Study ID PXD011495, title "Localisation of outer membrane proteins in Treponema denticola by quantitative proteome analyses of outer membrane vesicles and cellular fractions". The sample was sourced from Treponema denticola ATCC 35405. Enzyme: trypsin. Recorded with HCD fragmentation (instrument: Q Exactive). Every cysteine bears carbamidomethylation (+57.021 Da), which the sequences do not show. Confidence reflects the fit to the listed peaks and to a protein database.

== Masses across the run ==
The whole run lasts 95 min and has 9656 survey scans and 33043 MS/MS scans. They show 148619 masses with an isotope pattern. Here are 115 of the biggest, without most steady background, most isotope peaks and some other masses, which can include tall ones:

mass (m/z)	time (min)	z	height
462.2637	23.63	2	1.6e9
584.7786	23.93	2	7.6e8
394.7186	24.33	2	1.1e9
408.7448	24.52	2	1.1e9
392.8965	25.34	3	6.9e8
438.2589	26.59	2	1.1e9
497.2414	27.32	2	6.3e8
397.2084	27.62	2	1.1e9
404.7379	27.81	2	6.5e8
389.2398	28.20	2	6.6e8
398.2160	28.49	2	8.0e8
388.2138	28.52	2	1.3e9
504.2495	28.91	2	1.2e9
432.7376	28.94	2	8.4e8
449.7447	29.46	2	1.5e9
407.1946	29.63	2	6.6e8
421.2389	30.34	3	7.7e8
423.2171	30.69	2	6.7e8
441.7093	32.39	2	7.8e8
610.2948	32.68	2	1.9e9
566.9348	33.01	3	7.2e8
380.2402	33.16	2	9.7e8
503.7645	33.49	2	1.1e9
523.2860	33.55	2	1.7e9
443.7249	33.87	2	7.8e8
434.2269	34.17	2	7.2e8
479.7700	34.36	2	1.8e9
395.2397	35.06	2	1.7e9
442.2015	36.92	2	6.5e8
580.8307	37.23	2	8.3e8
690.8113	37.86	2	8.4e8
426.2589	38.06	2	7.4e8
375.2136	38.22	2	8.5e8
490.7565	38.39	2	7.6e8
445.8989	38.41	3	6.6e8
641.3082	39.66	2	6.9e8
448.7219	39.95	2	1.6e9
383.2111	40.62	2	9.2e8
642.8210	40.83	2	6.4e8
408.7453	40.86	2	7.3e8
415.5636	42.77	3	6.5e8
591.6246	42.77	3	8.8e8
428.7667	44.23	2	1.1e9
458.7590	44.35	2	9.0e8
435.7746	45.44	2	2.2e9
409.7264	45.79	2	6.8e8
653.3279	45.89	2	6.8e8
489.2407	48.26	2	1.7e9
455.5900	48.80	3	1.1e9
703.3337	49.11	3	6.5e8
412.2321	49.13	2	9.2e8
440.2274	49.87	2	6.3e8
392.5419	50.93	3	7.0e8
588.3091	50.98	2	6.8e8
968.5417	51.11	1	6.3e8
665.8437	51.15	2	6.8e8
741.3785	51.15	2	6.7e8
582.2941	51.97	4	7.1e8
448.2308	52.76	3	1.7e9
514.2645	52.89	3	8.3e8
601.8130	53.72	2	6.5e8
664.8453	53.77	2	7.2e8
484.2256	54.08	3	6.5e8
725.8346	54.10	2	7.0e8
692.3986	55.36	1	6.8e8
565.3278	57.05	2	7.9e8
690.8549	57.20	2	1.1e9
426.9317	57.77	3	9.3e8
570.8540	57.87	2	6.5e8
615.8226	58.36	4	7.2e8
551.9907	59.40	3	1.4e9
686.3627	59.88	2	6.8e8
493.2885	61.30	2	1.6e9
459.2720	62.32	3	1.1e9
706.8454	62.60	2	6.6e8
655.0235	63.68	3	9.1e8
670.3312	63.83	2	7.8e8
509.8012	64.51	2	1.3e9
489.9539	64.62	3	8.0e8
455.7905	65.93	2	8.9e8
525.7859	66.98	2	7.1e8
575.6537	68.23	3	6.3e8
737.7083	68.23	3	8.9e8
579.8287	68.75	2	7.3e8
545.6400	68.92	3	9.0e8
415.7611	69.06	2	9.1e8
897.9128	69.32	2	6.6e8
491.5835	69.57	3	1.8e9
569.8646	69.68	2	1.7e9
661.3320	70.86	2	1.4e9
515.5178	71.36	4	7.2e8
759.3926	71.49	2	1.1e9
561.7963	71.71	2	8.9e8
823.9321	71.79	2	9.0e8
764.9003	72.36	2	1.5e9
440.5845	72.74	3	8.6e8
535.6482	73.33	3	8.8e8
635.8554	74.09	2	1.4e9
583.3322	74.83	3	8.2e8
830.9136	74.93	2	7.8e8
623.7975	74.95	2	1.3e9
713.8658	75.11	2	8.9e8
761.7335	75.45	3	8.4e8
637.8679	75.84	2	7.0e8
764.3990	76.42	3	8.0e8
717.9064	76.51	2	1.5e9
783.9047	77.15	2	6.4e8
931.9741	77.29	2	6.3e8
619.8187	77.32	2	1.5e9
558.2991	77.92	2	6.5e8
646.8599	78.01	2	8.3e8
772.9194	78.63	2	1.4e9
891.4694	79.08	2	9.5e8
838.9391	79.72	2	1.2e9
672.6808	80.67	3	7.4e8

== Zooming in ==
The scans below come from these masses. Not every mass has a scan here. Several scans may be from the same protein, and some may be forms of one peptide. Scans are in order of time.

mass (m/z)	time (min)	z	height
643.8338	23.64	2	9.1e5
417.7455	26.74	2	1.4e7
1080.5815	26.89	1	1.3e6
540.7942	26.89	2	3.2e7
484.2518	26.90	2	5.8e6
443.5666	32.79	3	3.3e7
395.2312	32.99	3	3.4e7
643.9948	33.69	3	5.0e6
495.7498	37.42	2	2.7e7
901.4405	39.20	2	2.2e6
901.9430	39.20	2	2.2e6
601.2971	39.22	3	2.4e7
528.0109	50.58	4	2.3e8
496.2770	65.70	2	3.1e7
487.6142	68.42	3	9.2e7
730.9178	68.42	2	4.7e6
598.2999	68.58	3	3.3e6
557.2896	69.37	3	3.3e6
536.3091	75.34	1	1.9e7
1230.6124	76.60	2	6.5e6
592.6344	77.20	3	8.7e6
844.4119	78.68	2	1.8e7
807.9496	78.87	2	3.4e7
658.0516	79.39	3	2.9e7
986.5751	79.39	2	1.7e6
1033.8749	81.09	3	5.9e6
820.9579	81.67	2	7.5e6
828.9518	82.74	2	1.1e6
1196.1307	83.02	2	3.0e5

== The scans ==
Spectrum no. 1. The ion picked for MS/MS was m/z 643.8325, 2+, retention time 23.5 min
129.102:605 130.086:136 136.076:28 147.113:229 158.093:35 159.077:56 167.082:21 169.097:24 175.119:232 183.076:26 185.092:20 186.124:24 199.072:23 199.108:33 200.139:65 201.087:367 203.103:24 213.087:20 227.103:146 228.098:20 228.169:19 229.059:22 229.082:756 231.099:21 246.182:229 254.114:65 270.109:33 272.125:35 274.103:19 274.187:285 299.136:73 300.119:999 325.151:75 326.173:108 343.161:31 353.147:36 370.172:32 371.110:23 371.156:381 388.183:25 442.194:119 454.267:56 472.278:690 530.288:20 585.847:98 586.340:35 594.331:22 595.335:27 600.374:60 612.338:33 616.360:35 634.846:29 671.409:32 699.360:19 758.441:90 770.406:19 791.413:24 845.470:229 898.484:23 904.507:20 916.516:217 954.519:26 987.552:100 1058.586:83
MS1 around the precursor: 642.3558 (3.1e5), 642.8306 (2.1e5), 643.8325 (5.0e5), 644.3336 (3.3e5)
Labelled peaks:
- 147.113: y1 +K
- 246.182: y2 +V
- 472.278: y4 +PE
- 600.374: y5 +K
- 671.409: y6 +A
- 758.441: y7 +S
- 845.470: y8 +S
- 916.516: y9 +A
- 987.552: y10 +A
- 1058.586: y11 +A
- 229.082: b2 +[+26.0157]-SD
- 300.119: b3 +A
- 371.156: b4 +A
- 442.194: b5 +A
- 129.102: y1-18
- 130.086: y1-17
- 228.169: y2-18
- 454.267: y4-18
- 353.147: b4-18
- 201.087: a2
- 272.125: a3
- 343.161: a4
- 159.077: int AS
- 199.108: int PE-28
- 200.139: int AK
- 227.103: int PE
- 326.173: int PEV
Best match: [+26.0157]-SDAAASSAKPEVK, probability 90%

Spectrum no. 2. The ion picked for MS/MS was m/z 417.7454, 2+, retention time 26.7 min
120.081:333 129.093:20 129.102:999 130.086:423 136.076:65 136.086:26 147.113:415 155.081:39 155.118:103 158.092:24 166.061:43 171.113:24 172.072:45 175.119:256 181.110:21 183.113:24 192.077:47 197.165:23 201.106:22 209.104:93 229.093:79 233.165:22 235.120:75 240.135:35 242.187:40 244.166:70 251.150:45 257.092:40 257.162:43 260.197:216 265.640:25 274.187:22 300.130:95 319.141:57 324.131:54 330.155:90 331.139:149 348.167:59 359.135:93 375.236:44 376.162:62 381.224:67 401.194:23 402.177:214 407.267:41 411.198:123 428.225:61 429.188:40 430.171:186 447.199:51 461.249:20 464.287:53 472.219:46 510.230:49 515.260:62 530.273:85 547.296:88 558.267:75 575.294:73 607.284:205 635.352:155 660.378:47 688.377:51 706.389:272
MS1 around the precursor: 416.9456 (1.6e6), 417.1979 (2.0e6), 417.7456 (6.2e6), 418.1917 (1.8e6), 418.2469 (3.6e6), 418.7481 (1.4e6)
Labelled peaks:
- 147.113: y1 +K
- 260.197: y2 +L
- 407.267: y3 +F
- 464.287: y4 +G
- 635.352: y6 +GN
- 706.389: y7 +A
- 257.162: b3 +KAG
- 428.225: b5 +NG
- 575.294: b6 +F
- 688.377: b7 +L
- 129.102: y1-18
- 130.086: y1-17
- 242.187: y2-18
- 183.113: b2-17
- 240.135: b3-17
- 411.198: b5-17
- 558.267: b6-17
- 547.296: a6
- 229.093: int GNG
- 300.130: int AGNG
- 319.141: int NGF
- 376.162: int GNGF
- 120.081: imm. F
Best match: KAGNGFLK, probability 99%

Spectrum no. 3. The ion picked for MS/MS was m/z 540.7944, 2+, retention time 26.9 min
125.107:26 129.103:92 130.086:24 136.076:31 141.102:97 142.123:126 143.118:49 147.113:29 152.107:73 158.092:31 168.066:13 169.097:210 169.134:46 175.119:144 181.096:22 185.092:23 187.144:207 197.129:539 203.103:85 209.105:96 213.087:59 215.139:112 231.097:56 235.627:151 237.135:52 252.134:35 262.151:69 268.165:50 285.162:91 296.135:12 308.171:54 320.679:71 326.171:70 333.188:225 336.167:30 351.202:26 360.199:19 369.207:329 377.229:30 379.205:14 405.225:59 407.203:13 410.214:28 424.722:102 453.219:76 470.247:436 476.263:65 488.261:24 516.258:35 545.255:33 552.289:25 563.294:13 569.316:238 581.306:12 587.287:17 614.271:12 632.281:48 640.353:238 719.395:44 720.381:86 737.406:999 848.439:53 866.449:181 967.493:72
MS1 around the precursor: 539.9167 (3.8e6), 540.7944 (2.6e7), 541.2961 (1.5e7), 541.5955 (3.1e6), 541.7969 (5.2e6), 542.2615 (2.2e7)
Labelled peaks:
- 175.119: y1 +R
- 262.151: y2 +S
- 333.188: y3 +A
- 470.247: y4 +H
- 569.316: y5 +V
- 285.162: y5^2+
- 640.353: y6 +A
- 320.679: y6^2+
- 737.406: y7 +P
- 369.207: y7^2+
- 866.449: y8 +E
- 967.493: y9 +T
- 215.139: b2 +LT
- 158.092: y1-17
- 453.219: y4-17
- 552.289: y5-17
- 719.395: y7-18
- 720.381: y7-17
- 360.199: y7-18^2+
- 848.439: y8-18
- 424.722: y8-18^2+
- 197.129: b2-18
- 326.171: b3-18
- 187.144: a2
- 141.102: int PA-28
- 169.097: int PA
- 203.103: int TE-28
- 209.105: int HA
- 213.087: int TE-18
- 231.097: int TE
- 237.135: int VH
- 268.165: int PAV
- 296.135: int HAS
- 308.171: int AVH
- 405.225: int PAVH
- 476.263: int PAVHA
- 563.294: int PAVHAS
Best match: LTEPAVHASR, probability 99%

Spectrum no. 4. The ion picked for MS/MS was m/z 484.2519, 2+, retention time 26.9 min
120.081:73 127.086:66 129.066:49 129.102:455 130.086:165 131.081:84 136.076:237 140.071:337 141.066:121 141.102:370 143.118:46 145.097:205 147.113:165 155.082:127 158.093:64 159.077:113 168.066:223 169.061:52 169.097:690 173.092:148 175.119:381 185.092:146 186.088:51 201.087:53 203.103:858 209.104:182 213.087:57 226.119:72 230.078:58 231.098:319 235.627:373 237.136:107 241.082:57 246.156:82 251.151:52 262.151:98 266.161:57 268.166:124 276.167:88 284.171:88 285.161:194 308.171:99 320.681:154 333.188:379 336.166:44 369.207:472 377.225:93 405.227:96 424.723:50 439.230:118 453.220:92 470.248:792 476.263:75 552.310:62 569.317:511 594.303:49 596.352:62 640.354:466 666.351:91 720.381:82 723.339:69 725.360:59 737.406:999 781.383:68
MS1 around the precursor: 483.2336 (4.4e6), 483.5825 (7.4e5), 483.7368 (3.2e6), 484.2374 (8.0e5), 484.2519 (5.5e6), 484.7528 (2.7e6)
Compared with scan 3, the neutral mass is about 113.09 Da lighter. The two peak together, so the shorter may have broken off the longer in the ion source. Shared peaks include that scan's y3, y4, y5, y5^2+, y6, y6^2+, y7 and y7^2+.
Labelled peaks:
- 175.119: y1 +R
- 262.151: y2 +S
- 333.188: y3 +A
- 470.248: y4 +H
- 235.627: y4^2+
- 569.317: y5 +V
- 285.161: y5^2+
- 640.354: y6 +A
- 320.681: y6^2+
- 737.406: y7 +P
- 369.207: y7^2+
- 231.098: b2 +TE
- 158.093: y1-17
- 453.220: y4-17
- 720.381: y7-17
- 424.723: y8-18^2+
- 213.087: b2-18
- 203.103: a2
- 131.081: int AS-28
- 141.066: int AS-18
- 141.102: int PA-28
- 159.077: int AS
- 169.097: int PA
- 209.104: int HA
- 237.136: int VH
- 268.166: int PAV
- 308.171: int AVH
- 405.227: int PAVH
- 476.263: int PAVHA
Best match: TEPAVHASR, probability 99%

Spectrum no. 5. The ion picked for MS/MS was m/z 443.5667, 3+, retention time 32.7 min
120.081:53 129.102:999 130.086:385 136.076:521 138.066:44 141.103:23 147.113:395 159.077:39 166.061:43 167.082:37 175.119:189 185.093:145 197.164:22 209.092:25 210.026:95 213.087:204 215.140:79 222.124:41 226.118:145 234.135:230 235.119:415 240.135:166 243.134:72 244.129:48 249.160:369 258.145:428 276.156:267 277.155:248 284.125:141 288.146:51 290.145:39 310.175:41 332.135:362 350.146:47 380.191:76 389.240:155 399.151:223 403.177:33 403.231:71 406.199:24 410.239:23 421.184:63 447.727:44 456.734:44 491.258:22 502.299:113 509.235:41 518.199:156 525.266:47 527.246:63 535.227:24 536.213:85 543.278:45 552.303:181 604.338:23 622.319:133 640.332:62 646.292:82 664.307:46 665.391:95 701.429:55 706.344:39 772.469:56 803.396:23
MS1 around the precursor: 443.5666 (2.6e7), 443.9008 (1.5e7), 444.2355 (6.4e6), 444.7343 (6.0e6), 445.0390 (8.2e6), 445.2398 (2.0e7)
Labelled peaks:
- 147.113: y1 +K
- 276.156: y2 +E
- 389.240: y3 +I
- 552.303: y4 +Y
- 665.391: y5 +L
- 235.119: b2 +HP
- 350.146: b3 +D
- 421.184: b4 +A
- 536.213: b5 +D
- 664.307: b6 +K
- 129.102: y1-18
- 130.086: y1-17
- 258.145: y2-18
- 332.135: b3-18
- 403.177: b4-18
- 518.199: b5-18
- 646.292: b6-18
- 380.191: b7-18^2+
- 185.093: int PD-28
- 213.087: int PD
- 215.140: int IE-28
- 243.134: int IE
- 244.129: int DK
- 249.160: int LY-28
- 277.155: int LY
- 284.125: int PDA
- 399.151: int PDAD
- 406.199: int YIE
- 527.246: int PDADK
- 640.332: int PDADKL
- 136.076: imm. Y
Best match: HPDADKLYIEK, probability 99%

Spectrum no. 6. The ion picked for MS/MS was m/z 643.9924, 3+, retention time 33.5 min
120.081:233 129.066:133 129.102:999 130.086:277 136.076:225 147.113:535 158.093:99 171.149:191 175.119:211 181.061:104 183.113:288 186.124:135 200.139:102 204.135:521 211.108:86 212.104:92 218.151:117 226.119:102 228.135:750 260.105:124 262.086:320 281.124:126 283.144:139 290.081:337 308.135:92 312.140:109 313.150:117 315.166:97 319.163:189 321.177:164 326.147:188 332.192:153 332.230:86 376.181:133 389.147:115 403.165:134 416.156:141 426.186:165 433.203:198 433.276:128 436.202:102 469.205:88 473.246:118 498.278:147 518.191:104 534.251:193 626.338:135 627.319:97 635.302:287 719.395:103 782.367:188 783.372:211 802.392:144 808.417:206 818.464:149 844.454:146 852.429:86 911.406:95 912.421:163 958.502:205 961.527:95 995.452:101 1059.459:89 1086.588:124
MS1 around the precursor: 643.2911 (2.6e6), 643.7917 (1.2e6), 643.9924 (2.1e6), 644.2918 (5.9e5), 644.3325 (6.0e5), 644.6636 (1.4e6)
Labelled peaks:
- 147.113: y1 +K
- 332.230: y3 +GK
- 433.276: y4 +T
- 844.454: y8
- 958.502: y9 +N
- 1086.588: y10 +K
- 802.392: y14^2+
- 129.066: b2 +GA
- 228.135: b3 +V
- 129.102: y1-18
- 130.086: y1-17
- 200.139: a3
- 313.150: int PNT
- 389.147: int VCE
- 403.165: int CEL
- 518.191: int CELD
Best match: GAVVCELDKNAEPNTGKK, probability 90%

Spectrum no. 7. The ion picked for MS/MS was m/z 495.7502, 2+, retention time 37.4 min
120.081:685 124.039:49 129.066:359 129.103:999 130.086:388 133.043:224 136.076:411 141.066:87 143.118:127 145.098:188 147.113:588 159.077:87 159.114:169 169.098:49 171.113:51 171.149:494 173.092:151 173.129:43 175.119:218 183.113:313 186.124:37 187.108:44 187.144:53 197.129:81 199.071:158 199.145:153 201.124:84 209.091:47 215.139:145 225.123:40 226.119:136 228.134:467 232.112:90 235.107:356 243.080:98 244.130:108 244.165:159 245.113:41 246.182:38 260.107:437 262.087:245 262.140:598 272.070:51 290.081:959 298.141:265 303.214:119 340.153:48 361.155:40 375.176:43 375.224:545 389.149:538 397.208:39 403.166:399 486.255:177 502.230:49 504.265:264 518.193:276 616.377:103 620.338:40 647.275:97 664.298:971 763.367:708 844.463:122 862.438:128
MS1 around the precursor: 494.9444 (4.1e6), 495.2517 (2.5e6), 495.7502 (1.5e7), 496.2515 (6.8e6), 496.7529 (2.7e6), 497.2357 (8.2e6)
Against scan 6, the neutral mass is about 939.47 Da lighter. The peaks in common include that scan's b2, b3 and y1.
Labelled peaks:
- 147.113: y1 +K
- 262.140: y2 +D
- 375.224: y3 +L
- 504.265: y4 +E
- 664.298: y5 +C
- 763.367: y6 +V
- 862.438: y7 +V
- 129.066: b2 +GA
- 228.134: b3 +V
- 129.103: y1-18
- 130.086: y1-17
- 244.130: y2-18
- 245.113: y2-17
- 486.255: y4-18
- 647.275: y5-17
- 389.149: int VCE
- 403.166: int CEL
- 502.230: int VCEL
- 518.193: int CELD
- 133.043: imm. C(cam)
Best match: GAVVCELDK, probability 99%

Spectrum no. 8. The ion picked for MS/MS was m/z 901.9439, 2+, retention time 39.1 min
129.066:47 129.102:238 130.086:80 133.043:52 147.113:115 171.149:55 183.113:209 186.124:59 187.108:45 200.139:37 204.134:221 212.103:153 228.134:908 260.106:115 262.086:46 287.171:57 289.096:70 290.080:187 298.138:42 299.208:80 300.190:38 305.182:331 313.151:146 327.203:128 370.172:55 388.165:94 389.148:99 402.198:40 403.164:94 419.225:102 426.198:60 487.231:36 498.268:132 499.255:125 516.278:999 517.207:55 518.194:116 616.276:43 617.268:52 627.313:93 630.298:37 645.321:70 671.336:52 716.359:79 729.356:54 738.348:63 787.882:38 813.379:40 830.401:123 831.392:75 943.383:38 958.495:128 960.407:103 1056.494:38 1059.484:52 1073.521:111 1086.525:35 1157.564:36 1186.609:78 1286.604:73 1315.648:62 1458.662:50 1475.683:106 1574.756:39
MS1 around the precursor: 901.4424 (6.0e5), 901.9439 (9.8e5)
Labelled peaks:
- 147.113: y1 +K
- 204.134: y2 +G
- 305.182: y3 +T
- 419.225: y4 +N
- 516.278: y5 +P
- 645.321: y6 +E
- 716.359: y7 +A
- 830.401: y8 +N
- 958.495: y9 +K
- 1073.521: y10 +D
- 1186.609: y11 +L
- 1315.648: y12 +E
- 1475.683: y13 +C
- 738.348: y13^2+
- 1574.756: y14 +V
- 787.882: y14^2+
- 129.066: b2 +GA
- 228.134: b3 +V
- 327.203: b4 +V
- 487.231: b5 +C
- 616.276: b6 +E
- 729.356: b7 +L
- 1086.525: b10 +DKN
- 1157.564: b11 +A
- 1286.604: b12 +E
- 129.102: y1-18
- 130.086: y1-17
- 186.124: y2-18
- 187.108: y2-17
- 287.171: y3-18
- 402.198: y4-17
- 498.268: y5-18
- 499.255: y5-17
- 627.313: y6-18
- 813.379: y8-17
- 1056.494: y10-17
- 1458.662: y13-17
- 200.139: a3
- 299.208: a4
- 212.103: int PN
- 260.106: int VC
- 262.086: int CE-28
- 290.080: int CE
- 298.138: int AEP
- 313.151: int PNT
- 370.172: int PNTG
- 389.148: int VCE
- 403.164: int CEL
- 518.194: int CELD
- 133.043: imm. C(cam)
Best match: GAVVCELDKNAEPNTGK as its M+1 isotope, probability 99%

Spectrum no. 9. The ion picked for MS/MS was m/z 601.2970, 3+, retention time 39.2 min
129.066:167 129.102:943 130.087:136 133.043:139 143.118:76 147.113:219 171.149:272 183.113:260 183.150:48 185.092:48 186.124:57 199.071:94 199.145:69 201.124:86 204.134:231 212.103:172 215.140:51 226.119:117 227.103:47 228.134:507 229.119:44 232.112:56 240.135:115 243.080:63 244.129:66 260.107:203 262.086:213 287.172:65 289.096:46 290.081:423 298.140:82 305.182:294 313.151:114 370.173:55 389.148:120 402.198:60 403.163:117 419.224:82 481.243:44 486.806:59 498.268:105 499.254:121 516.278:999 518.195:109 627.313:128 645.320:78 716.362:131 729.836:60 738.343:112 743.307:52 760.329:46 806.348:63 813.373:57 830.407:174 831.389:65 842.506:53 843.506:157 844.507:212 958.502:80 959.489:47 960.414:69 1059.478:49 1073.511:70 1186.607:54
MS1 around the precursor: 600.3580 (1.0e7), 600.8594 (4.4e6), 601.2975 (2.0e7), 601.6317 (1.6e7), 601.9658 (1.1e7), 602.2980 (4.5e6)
Against scan 6, this peptide measures about 128.09 Da lighter. Shared peaks include that scan's b2, b3 and y1. Moved by the same mass, divided by the ion's charge: that scan's y4 to 305.182 (y3 here), y8 to 716.362 (y7 here), y9 to 830.407 (y8 here), y10 to 958.502 (y9 here), y14^2+ to 738.343 (y13^2+ here).
Labelled peaks:
- 147.113: y1 +K
- 204.134: y2 +G
- 305.182: y3 +T
- 419.224: y4 +N
- 516.278: y5 +P
- 645.320: y6 +E
- 716.362: y7 +A
- 830.407: y8 +N
- 958.502: y9 +K
- 1186.607: y11 +LD
- 738.343: y13^2+ +CE
- 129.066: b2 +GA
- 228.134: b3 +V
- 129.102: y1-18
- 130.087: y1-17
- 186.124: y2-18
- 287.172: y3-18
- 402.198: y4-17
- 498.268: y5-18
- 499.254: y5-17
- 627.313: y6-18
- 813.373: y8-17
- 729.836: y13-17^2+
- 171.149: int VV-28
- 199.145: int VV
- 201.124: int LD-28
- 212.103: int PN
- 227.103: int EP
- 229.119: int LD
- 232.112: int VC-28
- 244.129: int DK
- 260.107: int VC
- 262.086: int CE-28
- 290.081: int CE
- 298.140: int AEP
- 313.151: int PNT
- 370.173: int PNTG
- 389.148: int VCE
- 403.163: int CEL
- 518.195: int CELD
- 133.043: imm. C(cam)
Best match: GAVVCELDKNAEPNTGK, probability 99%

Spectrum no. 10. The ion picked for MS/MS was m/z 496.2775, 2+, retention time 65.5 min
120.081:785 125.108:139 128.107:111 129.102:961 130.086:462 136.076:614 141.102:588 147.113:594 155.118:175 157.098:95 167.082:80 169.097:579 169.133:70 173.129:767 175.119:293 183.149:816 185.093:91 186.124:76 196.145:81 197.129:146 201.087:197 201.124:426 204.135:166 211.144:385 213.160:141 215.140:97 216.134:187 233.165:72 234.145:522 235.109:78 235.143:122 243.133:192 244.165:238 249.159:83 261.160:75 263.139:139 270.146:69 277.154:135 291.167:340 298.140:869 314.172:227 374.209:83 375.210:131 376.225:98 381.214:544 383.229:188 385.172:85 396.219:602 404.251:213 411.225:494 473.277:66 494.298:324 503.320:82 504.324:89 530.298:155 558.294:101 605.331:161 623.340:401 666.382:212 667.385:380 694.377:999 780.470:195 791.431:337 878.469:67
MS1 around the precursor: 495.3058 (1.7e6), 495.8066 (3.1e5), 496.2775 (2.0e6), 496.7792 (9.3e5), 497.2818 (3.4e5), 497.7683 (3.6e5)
Labelled peaks:
- 147.113: y1 +K
- 234.145: y2 +S
- 381.214: y3 +F
- 494.298: y4 +L
- 623.340: y5 +E
- 694.377: y6 +A
- 791.431: y7 +P
- 396.219: y7^2+
- 878.469: y8 +S
- 201.124: b2 +LS
- 129.102: y1-18
- 130.086: y1-17
- 216.134: y2-18
- 605.331: y5-18
- 173.129: a2
- 298.140: int PAE
- 314.172: int AEL
- 385.172: int SPAE
- 411.225: int PAEL
- 558.294: int PAELF
- 120.081: imm. F
Best match: LSPAELFSK, probability 99%

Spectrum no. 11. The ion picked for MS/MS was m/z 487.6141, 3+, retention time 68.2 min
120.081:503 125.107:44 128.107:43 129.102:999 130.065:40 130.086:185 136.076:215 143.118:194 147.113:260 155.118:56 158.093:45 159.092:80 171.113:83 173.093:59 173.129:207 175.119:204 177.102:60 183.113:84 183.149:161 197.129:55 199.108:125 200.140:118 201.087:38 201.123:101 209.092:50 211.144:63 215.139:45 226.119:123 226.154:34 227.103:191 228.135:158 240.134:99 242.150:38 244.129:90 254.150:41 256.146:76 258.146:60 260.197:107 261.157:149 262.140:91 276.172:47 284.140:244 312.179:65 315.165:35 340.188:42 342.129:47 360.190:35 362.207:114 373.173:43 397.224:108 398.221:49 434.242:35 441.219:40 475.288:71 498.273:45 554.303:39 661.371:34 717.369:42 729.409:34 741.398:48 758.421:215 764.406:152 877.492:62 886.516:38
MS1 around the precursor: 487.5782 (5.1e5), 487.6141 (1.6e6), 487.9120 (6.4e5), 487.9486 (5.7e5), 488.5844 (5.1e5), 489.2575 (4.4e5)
Labelled peaks:
- 147.113: y1 +K
- 261.157: y2 +N
- 362.207: y3 +T
- 475.288: y4 +L
- 661.371: y5 +W
- 758.421: y6 +P
- 886.516: y7 +K
- 201.123: b2 +LS
- 258.146: b3 +G
- 129.102: y1-18
- 130.086: y1-17
- 244.129: y2-17
- 173.093: y3-17^2+
- 741.398: y6-17
- 183.113: b2-18
- 240.134: b3-18
- 173.129: a2
- 228.135: int GLG
- 315.165: int SGLG
- 397.224: int PWL
- 498.273: int PWLT
- 120.081: imm. F
- 159.092: imm. W
Best match: LSGLGFKPWLTNK, probability 99%

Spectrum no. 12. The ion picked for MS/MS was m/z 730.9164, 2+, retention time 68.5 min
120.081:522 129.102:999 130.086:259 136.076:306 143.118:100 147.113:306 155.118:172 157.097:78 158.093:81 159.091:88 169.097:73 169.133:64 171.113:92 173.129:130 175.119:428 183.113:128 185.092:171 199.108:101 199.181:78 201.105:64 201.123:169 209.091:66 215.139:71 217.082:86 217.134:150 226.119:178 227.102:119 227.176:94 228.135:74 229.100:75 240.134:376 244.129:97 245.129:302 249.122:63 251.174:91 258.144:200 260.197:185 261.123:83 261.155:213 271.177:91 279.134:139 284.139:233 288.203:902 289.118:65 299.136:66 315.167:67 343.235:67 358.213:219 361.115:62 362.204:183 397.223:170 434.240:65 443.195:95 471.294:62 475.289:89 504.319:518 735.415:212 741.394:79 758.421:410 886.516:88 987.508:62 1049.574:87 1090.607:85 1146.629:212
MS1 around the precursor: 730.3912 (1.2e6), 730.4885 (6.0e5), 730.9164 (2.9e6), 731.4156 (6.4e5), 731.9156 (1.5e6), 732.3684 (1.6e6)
The same neutral mass as scan 11, in a different charge state and at about the same time. Recurring here: scan 11's b2, b3, y1, y2, y3, y4, y6 and y7.
Labelled peaks:
- 147.113: y1 +K
- 261.155: y2 +N
- 362.204: y3 +T
- 475.289: y4 +L
- 758.421: y6 +PW
- 886.516: y7 +K
- 1090.607: y9 +GF
- 201.123: b2 +LS
- 258.144: b3 +G
- 129.102: y1-18
- 130.086: y1-17
- 244.129: y2-17
- 741.394: y6-17
- 183.113: b2-18
- 240.134: b3-18
- 173.129: a2
- 228.135: int GLG
- 315.167: int SGLG
- 397.223: int PWL
- 120.081: imm. F
- 159.091: imm. W
Best match: LSGLGFKPWLTNK, probability 99%

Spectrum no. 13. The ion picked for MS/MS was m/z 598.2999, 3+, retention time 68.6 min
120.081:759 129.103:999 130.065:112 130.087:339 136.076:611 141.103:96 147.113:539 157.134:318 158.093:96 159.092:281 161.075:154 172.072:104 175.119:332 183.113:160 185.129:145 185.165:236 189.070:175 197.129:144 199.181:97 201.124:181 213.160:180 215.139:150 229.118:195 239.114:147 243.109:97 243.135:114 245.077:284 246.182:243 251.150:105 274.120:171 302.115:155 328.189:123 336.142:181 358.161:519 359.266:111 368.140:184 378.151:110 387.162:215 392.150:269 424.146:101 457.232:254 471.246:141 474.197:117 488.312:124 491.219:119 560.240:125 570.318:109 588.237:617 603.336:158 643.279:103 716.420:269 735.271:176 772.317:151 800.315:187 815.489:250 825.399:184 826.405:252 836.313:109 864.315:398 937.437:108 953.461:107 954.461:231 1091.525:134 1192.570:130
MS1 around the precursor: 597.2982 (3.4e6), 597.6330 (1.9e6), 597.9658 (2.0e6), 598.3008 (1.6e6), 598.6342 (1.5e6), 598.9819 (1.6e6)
Labelled peaks:
- 147.113: y1 +K
- 246.182: y2 +V
- 359.266: y3 +I
- 488.312: y4 +E
- 603.336: y5 +D
- 716.420: y6 +L
- 815.489: y7 +V
- 387.162: b3 +RDD
- 474.197: b4 +S
- 588.237: b5 +N
- 735.271: b6 +M[+15.9949]
- 368.140: b6^2+
- 864.315: b7 +E
- 129.103: y1-18
- 130.087: y1-17
- 800.315: b7-64
- 424.146: b7-17^2+
- 560.240: a5
- 328.189: int VLD
- 358.161: int LDE
- 457.232: int VLDE
- 471.246: int LDEI
Best match: RDDSNM[+15.9949]ELVLDEIVK as its M+1 isotope, probability 99%

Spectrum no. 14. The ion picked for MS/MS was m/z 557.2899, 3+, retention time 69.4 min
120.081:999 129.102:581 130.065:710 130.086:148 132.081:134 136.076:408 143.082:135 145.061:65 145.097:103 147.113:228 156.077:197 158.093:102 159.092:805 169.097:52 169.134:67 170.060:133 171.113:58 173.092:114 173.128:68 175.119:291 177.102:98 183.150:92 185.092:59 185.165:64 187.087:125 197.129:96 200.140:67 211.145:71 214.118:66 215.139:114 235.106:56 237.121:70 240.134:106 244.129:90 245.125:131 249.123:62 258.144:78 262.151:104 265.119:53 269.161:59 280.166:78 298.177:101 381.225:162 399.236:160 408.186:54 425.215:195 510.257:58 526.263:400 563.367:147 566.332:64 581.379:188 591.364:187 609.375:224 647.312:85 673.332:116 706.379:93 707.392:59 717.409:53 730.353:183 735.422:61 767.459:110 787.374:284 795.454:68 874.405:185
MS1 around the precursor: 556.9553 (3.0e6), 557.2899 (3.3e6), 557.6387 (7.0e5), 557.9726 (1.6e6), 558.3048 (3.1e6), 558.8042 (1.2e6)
Labelled peaks:
- 175.119: y1 +R
- 262.151: y2 +S
- 425.215: y3 +Y
- 526.263: y4 +T
- 673.332: y5 +F
- 730.353: y6 +G
- 787.374: y7 +G
- 874.405: y8 +S
- 399.236: b3 +ELR
- 609.375: b5 +PL
- 795.454: b6 +W
- 158.093: y1-17
- 245.125: y2-17
- 408.186: y3-17
- 381.225: b3-18
- 240.134: b4-17^2+
- 591.364: b5-18
- 215.139: a2
- 581.379: a5
- 767.459: a6
- 145.061: int SG
- 183.150: int PL-28
- 211.145: int PL
- 249.123: int FT
- 265.119: int TY
- 120.081: imm. F
- 136.076: imm. Y
- 159.092: imm. W
Best match: ELRPLWSGGFTYSR as its M+1 isotope, probability 99%

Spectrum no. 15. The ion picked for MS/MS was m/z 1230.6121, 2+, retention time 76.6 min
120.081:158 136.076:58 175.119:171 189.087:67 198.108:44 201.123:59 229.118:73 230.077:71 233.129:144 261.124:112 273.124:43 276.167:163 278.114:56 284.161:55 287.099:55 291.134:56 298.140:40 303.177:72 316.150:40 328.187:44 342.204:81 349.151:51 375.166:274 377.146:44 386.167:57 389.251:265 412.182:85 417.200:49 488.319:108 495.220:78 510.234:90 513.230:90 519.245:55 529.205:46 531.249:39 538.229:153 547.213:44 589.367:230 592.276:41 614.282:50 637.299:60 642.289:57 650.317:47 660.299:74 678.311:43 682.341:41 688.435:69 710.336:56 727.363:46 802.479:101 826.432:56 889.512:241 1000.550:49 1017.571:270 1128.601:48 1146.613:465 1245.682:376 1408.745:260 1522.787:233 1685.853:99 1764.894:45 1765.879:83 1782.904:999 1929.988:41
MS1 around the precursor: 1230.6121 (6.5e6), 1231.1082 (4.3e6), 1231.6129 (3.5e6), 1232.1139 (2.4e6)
Labelled peaks:
- 175.119: y1 +R
- 276.167: y2 +T
- 389.251: y3 +I
- 488.319: y4 +V
- 589.367: y5 +T
- 688.435: y6 +V
- 802.479: y7 +N
- 889.512: y8 +S
- 1017.571: y9 +Q
- 1146.613: y10 +E
- 1245.682: y11 +V
- 1408.745: y12 +Y
- 1522.787: y13 +N
- 1685.853: y14 +Y
- 1782.904: y15 +P
- 1929.988: y16 +F
- 189.087: b2 +TS
- 417.200: b4 +LD
- 678.311: b7 +GGF
- 1000.550: y9-17
- 1128.601: y10-18
- 1764.894: y15-18
- 1765.879: y15-17
- 284.161: b3-18
- 513.230: b6-18
- 660.299: b7-18
- 650.317: a7
- 201.123: int SL
- 229.118: int LD
- 230.077: int DGG
- 233.129: int PY-28
- 261.124: int PY
- 278.114: int YN
- 298.140: int SLD-18
- 316.150: int SLD
- 375.166: int PYN
- 377.146: int DGGF
- 538.229: int PYNY
- 637.299: int PYNYV
- 120.081: imm. F
- 136.076: imm. Y
Best match: TSLDGGFPYNYVEQSNVTVITR, probability 99%

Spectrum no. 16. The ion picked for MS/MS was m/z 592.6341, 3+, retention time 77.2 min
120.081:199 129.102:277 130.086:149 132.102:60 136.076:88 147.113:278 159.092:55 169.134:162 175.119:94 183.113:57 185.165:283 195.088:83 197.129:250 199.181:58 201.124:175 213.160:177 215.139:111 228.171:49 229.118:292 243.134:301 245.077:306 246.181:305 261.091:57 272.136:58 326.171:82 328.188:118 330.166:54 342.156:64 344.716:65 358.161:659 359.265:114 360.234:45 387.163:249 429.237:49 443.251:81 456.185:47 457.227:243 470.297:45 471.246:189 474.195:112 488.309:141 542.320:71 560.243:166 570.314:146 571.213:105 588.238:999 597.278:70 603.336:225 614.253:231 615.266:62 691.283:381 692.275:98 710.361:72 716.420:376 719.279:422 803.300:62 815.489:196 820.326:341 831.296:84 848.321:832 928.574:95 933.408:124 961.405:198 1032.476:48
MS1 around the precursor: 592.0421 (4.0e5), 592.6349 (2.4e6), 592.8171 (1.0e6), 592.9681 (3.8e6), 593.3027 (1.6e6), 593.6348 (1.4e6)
Labelled peaks:
- 147.113: y1 +K
- 246.181: y2 +V
- 359.265: y3 +I
- 488.309: y4 +E
- 603.336: y5 +D
- 716.420: y6 +L
- 815.489: y7 +V
- 928.574: y8 +L
- 272.136: b2 +RD
- 387.163: b3 +D
- 474.195: b4 +S
- 588.238: b5 +N
- 719.279: b6 +M
- 848.321: b7 +E
- 961.405: b8 +L
- 129.102: y1-18
- 130.086: y1-17
- 228.171: y2-18
- 470.297: y4-18
- 456.185: b4-18
- 571.213: b5-17
- 831.296: b7-17
- 560.243: a5
- 691.283: a6
- 820.326: a7
- 933.408: a8
- 185.165: int LV-28
- 201.124: int LD-28
- 213.160: int LV
- 215.139: int EL-28
- 229.118: int LD
- 243.134: int EL
- 245.077: int DE
- 261.091: int ME
- 328.188: int VLD
- 358.161: int LDE
- 457.227: int VLDE
- 471.246: int LDEI
Best match: RDDSNMELVLDEIVK, probability 99%

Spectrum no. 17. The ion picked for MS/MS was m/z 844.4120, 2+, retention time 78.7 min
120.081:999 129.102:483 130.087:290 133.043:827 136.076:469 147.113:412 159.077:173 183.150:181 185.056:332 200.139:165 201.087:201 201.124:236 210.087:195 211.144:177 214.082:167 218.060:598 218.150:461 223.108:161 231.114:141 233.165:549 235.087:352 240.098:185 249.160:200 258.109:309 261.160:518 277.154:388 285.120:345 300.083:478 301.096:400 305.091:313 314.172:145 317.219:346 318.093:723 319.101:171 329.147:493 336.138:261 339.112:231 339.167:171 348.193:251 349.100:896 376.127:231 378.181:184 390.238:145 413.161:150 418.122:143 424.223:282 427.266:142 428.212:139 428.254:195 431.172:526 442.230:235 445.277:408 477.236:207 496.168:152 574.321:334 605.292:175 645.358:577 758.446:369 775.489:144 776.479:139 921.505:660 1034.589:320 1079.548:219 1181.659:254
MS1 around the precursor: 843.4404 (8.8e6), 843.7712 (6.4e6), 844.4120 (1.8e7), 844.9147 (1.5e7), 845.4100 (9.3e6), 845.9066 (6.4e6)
Labelled peaks:
- 147.113: y1 +K
- 218.150: y2 +A
- 317.219: y3 +V
- 445.277: y4 +Q
- 574.321: y5 +E
- 645.358: y6 +A
- 758.446: y7 +L
- 921.505: y8 +Y
- 1034.589: y9 +I
- 1181.659: y10 +F
- 159.077: b2 +AS
- 376.127: b4 +CG
- 129.102: y1-18
- 130.087: y1-17
- 200.139: y2-18
- 201.124: y2-17
- 427.266: y4-18
- 428.254: y4-17
- 301.096: b3-18
- 305.091: int SCG
- 314.172: int LAE
- 329.147: int AEQ
- 336.138: int GMF
- 348.193: int YLA
- 349.100: int CGM
- 390.238: int IYL
- 424.223: int FIY
- 428.212: int AEQV
- 442.230: int LAEQ
- 477.236: int YLAE
- 496.168: int CGMF
- 120.081: imm. F
- 133.043: imm. C(cam)
- 136.076: imm. Y
Best match: ASCGMFIYLAEQVAK, probability 99%

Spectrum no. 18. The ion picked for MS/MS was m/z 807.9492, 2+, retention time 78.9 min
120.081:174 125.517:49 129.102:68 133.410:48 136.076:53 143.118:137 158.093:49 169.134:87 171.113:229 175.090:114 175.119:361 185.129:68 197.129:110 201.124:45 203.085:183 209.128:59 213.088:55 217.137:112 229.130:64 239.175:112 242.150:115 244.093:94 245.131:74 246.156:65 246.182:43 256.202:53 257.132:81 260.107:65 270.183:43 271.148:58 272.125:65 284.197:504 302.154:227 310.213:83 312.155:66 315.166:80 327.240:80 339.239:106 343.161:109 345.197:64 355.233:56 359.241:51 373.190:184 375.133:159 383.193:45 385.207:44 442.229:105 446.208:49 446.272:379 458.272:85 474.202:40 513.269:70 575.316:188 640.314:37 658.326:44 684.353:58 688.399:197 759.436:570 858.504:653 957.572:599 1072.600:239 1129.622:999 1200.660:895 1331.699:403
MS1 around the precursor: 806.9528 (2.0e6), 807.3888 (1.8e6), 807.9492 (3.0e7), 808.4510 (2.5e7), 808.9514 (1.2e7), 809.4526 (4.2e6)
Labelled peaks:
- 175.119: y1 +R
- 246.156: y2 +A
- 359.241: y3 +L
- 446.272: y4 +S
- 575.316: y5 +E
- 688.399: y6 +I
- 759.436: y7 +A
- 858.504: y8 +V
- 957.572: y9 +V
- 1072.600: y10 +D
- 1129.622: y11 +G
- 1200.660: y12 +A
- 1331.699: y13 +M
- 171.113: b2 +LG
- 284.197: b3 +I
- 658.326: b7
- 158.093: y1-17
- 229.130: y2-17
- 640.314: b7-18
- 143.118: a2
- 256.202: a3
- 175.090: int MA-28
- 185.129: int AI
- 201.124: int SL
- 203.085: int MA
- 217.137: int IM-28
- 244.093: int AGD
- 245.131: int IM
- 260.107: int MAG
- 270.183: int VVA
- 272.125: int GDV
- 302.154: int GIM
- 343.161: int AGDV
- 373.190: int GIMA
- 375.133: int MAGD
- 385.207: int DVVA
Best match: LGIMAGDVVAIESLAR, probability 99%

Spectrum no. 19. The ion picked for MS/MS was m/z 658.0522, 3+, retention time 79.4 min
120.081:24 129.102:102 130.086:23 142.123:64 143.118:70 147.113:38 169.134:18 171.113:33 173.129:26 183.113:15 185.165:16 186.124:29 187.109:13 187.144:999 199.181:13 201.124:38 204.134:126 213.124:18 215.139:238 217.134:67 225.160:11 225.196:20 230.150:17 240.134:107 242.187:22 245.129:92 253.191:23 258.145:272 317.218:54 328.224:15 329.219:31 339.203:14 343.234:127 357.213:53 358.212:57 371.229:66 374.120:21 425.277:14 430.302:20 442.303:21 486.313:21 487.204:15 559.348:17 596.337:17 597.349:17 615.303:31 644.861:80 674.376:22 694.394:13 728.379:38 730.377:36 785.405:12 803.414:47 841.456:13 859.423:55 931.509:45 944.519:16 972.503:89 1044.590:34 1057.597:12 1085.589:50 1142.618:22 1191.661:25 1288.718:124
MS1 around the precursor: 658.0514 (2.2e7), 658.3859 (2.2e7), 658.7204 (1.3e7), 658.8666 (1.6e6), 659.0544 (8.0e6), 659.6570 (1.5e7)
Labelled peaks:
- 147.113: y1 +K
- 204.134: y2 +G
- 317.218: y3 +L
- 430.302: y4 +I
- 559.348: y5 +E
- 674.376: y6 +D
- 803.414: y7 +E
- 931.509: y8 +K
- 1044.590: y9 +L
- 1191.661: y10 +F
- 596.337: y10^2+
- 1288.718: y11 +P
- 644.861: y11^2+
- 694.394: y12^2+ +V
- 215.139: b2 +TI
- 328.224: b3 +L
- 129.102: y1-18
- 130.086: y1-17
- 186.124: y2-18
- 187.109: y2-17
- 785.405: y7-18
- 187.144: a2
- 143.118: int GL-28
- 171.113: int GL
- 173.129: int LS-28
- 183.113: int LS-18
- 201.124: int LS
- 217.134: int PF-28
- 230.150: int KE-28
- 240.134: int KE-18
- 242.187: int LK
- 245.129: int PF
- 258.145: int KE
- 357.213: int SGLV
- 358.212: int PFL
- 371.229: int LKE
- 374.120: int EDE
- 487.204: int EDEI
- 730.377: int PFLKED
- 120.081: imm. F
Best match: TILSGLVPFLKEDEILGK, probability 99%

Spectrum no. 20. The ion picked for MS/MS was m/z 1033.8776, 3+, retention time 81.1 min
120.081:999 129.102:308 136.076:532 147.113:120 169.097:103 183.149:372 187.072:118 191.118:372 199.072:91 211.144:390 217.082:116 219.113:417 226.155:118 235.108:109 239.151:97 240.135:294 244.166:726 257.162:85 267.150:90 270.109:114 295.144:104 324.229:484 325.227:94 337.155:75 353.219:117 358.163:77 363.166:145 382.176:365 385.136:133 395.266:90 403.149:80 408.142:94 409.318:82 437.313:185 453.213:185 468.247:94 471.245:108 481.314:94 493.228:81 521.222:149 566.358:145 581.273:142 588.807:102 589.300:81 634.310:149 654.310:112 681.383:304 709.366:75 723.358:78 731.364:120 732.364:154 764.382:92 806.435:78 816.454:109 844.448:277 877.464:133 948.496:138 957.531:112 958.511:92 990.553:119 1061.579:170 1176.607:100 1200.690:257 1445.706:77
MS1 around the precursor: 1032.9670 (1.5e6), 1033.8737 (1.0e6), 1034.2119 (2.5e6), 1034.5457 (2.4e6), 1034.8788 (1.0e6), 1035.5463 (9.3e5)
Labelled peaks:
- 147.113: y1 +K
- 244.166: y2 +P
- 764.382: y6
- 990.553: y8 +LI
- 1200.690: y10 +PI
- 219.113: b2 +AF
- 382.176: b3 +Y
- 453.213: b4 +A
- 581.273: b5 +Q
- 709.366: b6 +K
- 877.464: b8 +PA
- 948.496: b9 +A
- 1061.579: b10 +I
- 1176.607: b11 +D
- 588.807: b11^2+
- 732.364: b14^2+ +ADT
- 129.102: y1-18
- 226.155: y2-18
- 1445.706: b14-18
- 723.358: b14-18^2+
- 191.118: a2
- 169.097: int PA
- 183.149: int PI-28
- 187.072: int DA
- 199.072: int DT-18
- 211.144: int PI
- 217.082: int DT
- 235.108: int YA
- 240.135: int PAA
- 257.162: int QK
- 267.150: int FF-28
- 295.144: int FF
- 324.229: int PIL
- 353.219: int PAAI
- 358.163: int IED
- 363.166: int YAQ
- 395.266: int APIL
- 403.149: int DADT
- 408.142: int EDY
- 437.313: int PILI
- 468.247: int PAAID
- 471.245: int LIED
- 521.222: int IEDY
- 566.358: int PILIE
- 681.383: int PILIED
- 120.081: imm. F
- 136.076: imm. Y
Best match: AFYAQKPAAIDADTFFAAPILIEDYIPK, probability 99%

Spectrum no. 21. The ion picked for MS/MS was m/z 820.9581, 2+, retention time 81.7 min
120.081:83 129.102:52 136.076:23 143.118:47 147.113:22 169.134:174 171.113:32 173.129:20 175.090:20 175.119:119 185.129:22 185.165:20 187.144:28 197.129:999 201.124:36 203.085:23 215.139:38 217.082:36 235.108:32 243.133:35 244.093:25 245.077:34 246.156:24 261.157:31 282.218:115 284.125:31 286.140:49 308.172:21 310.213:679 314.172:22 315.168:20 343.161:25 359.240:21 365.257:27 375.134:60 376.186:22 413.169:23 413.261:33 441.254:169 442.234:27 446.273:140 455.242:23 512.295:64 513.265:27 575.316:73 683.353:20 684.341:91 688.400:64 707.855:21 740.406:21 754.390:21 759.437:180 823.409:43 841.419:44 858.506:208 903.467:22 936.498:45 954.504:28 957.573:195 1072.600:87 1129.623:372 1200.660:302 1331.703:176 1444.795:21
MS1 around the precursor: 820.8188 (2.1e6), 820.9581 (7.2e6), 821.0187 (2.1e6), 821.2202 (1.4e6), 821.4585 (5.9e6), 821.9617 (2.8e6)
Compared with scan 18, the neutral mass is about 26.02 Da heavier. Recurring here: scan 18's y6, y7, y8, y9, y10, y11, y12 and y13. Moved by the same mass: scan 18's b2 to 197.129, b3 to 310.213, b7 to 684.341.
Labelled peaks:
- 175.119: y1 +R
- 246.156: y2 +A
- 359.240: y3 +L
- 446.273: y4 +S
- 575.316: y5 +E
- 688.400: y6 +I
- 759.437: y7 +A
- 858.506: y8 +V
- 957.573: y9 +V
- 1072.600: y10 +D
- 1129.623: y11 +G
- 1200.660: y12 +A
- 1331.703: y13 +M
- 1444.795: y14 +I
- 197.129: b2 +[+26.0157]-LG
- 310.213: b3 +I
- 441.254: b4 +M
- 512.295: b5 +A
- 684.341: b7 +GD
- 169.134: a2
- 282.218: a3
- 413.261: a4
- 143.118: int GI-28
- 171.113: int GI
- 173.129: int SL-28
- 175.090: int MA-28
- 185.129: int AI
- 201.124: int SL
- 203.085: int MA
- 215.139: int IE-28
- 217.082: int ES
- 243.133: int IE
- 244.093: int AGD
- 314.172: int DVV
- 343.161: int AGDV
- 375.134: int MAGD
Best match: [+26.0157]-LGIMAGDVVAIESLAR, probability 90%

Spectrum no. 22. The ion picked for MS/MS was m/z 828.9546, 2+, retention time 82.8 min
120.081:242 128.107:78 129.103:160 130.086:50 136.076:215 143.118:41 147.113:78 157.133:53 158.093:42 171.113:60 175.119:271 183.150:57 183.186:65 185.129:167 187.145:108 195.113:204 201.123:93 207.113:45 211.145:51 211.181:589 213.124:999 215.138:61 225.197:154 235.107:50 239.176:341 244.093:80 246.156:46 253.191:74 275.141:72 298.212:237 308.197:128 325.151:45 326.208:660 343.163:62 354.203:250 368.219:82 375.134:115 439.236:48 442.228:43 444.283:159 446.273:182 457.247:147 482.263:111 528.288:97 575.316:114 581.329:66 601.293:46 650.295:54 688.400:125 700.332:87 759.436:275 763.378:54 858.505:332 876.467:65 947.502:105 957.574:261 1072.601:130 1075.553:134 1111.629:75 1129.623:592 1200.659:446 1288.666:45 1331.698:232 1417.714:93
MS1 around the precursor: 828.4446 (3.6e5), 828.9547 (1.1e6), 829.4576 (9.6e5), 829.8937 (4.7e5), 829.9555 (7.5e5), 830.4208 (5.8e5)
Compared with scan 18, this peptide measures about 42.01 Da heavier. Recurring here: scan 18's y6, y7, y8, y9, y10, y11, y12 and y13. Shifted by that mass: scan 18's b2 to 213.124, b3 to 326.208, b7 to 700.332.
Labelled peaks:
- 175.119: y1 +R
- 246.156: y2 +A
- 446.273: y4 +SL
- 575.316: y5 +E
- 688.400: y6 +I
- 759.436: y7 +A
- 858.505: y8 +V
- 957.574: y9 +V
- 1072.601: y10 +D
- 1129.623: y11 +G
- 1200.659: y12 +A
- 1331.698: y13 +M
- 213.124: b2 +[+42.0106]-LG
- 326.208: b3 +I
- 457.247: b4 +M
- 528.288: b5 +A
- 700.332: b7 +GD
- 158.093: y1-17
- 195.113: b2-18
- 308.197: b3-18
- 439.236: b4-18
- 128.107: a1
- 185.129: a2
- 298.212: a3
- 143.118: int GI-28
- 171.113: int GI
- 201.123: int SL
- 244.093: int AGD
- 343.163: int AGDV
- 375.134: int MAGD
Best match: [+42.0106]-LGIMAGDVVAIESLAR, probability 80%

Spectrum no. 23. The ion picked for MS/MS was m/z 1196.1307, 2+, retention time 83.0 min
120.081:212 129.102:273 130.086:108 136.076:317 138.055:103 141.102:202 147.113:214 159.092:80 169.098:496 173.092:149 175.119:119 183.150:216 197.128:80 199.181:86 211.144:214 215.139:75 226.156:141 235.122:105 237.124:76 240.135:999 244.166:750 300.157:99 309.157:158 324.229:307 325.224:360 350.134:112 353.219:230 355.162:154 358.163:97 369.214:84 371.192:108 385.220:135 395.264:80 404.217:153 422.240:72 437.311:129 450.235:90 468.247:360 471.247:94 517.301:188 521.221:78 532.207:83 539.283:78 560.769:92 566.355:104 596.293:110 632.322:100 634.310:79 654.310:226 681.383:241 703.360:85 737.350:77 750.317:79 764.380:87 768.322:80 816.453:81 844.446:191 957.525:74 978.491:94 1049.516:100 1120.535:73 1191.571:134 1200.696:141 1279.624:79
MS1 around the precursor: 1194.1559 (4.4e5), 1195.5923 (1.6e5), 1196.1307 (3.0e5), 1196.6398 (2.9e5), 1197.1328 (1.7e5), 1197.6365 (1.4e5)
Relative to scan 20, this peptide measures about 708.36 Da lighter. Recurring here: that scan's y1, y2, y6 and y10. Moved by the same mass: scan 20's b8 to 169.098 (b2 here), b9 to 240.135 (b3 here), b10 to 353.219 (b4 here), b11 to 468.247 (b5 here).
Labelled peaks:
- 147.113: y1 +K
- 244.166: y2 +P
- 764.380: y6
- 1200.696: y10
- 169.098: b2 +PA
- 240.135: b3 +A
- 353.219: b4 +I
- 468.247: b5 +D
- 539.283: b6 +A
- 654.310: b7 +D
- 1120.535: b11
- 1191.571: b12 +A
- 129.102: y1-18
- 130.086: y1-17
- 226.156: y2-18
- 450.235: b5-18
- 737.350: b8-18
- 141.102: a2
- 325.224: a4
- 183.150: int PI-28
- 211.144: int PI
- 300.157: int AID
- 324.229: int PIL
- 358.163: int IED
- 371.192: int AAID
- 395.264: int APIL
- 437.311: int PILI
- 471.247: int LIED
- 521.221: int IEDY
- 566.355: int PILIE
- 681.383: int PILIED
- 120.081: imm. F
- 136.076: imm. Y
Best match: PAAIDADTFFAAPILIEDYIPK, probability 99%

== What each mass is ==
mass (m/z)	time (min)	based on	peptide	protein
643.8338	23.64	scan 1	[+26.0157]-SDAAASSAKPEVK	metG
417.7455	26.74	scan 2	KAGNGFLK	Uncharacterized protein (Q73JP3)
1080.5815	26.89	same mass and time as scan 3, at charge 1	LTEPAVHASR	Uncharacterized protein (Q73JP3)
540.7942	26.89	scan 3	LTEPAVHASR	Uncharacterized protein (Q73JP3)
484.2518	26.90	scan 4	TEPAVHASR	Uncharacterized protein (Q73JP3)
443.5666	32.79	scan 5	HPDADKLYIEK	metG
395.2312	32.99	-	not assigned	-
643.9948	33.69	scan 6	GAVVCELDKNAEPNTGKK	Uncharacterized protein (Q73JP3)
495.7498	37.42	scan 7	GAVVCELDK	Uncharacterized protein (Q73JP3)
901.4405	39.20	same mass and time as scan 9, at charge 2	GAVVCELDKNAEPNTGK	Uncharacterized protein (Q73JP3)
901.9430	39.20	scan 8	GAVVCELDKNAEPNTGK as its M+1 isotope	Uncharacterized protein (Q73JP3)
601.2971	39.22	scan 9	GAVVCELDKNAEPNTGK	Uncharacterized protein (Q73JP3)
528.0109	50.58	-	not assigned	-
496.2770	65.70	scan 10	LSPAELFSK	metG
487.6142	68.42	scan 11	LSGLGFKPWLTNK	Uncharacterized protein (Q73JP3)
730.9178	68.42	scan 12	LSGLGFKPWLTNK	Uncharacterized protein (Q73JP3)
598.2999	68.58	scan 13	RDDSNM[+15.9949]ELVLDEIVK as its M+1 isotope	Uncharacterized protein (Q73JP3)
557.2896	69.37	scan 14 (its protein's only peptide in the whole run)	ELRPLWSGGFTYSR as its M+1 isotope	rimO (rests on one peptide)
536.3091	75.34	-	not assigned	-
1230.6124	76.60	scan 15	TSLDGGFPYNYVEQSNVTVITR	Uncharacterized protein (Q73JP3)
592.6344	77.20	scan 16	RDDSNMELVLDEIVK	Uncharacterized protein (Q73JP3)
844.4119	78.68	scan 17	ASCGMFIYLAEQVAK	Uncharacterized protein (Q73JP3)
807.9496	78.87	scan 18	LGIMAGDVVAIESLAR	Uncharacterized protein (Q73JP3)
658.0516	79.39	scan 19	TILSGLVPFLKEDEILGK	metG
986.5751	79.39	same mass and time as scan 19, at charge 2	TILSGLVPFLKEDEILGK	metG
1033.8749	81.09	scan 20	AFYAQKPAAIDADTFFAAPILIEDYIPK	metG
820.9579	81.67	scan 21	[+26.0157]-LGIMAGDVVAIESLAR	Uncharacterized protein (Q73JP3)
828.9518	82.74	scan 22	[+42.0106]-LGIMAGDVVAIESLAR (uncertain)	Uncharacterized protein (Q73JP3), if the peptide is right
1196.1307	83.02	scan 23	PAAIDADTFFAAPILIEDYIPK	metG

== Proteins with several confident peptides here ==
- Scans 1, 5, 10, 19, 20 and 23: 6 peptides of Methionine--tRNA ligase (metG, Q73NT9). These scans cover residues 603-624, 639-649, 659-676 and 742-769 of its 793 residues.
- Scans 2, 3, 4, 6, 7, 8, 9, 11, 12, 13, 15, 16, 17, 18 and 21: 11 peptides of Uncharacterized protein (TDE_2439, Q73JP3). These scans cover residues 48-78, 107-128, 139-148, 155-169, 177-200 and 208-222 of its 363 residues. Scan 22 may belong here too.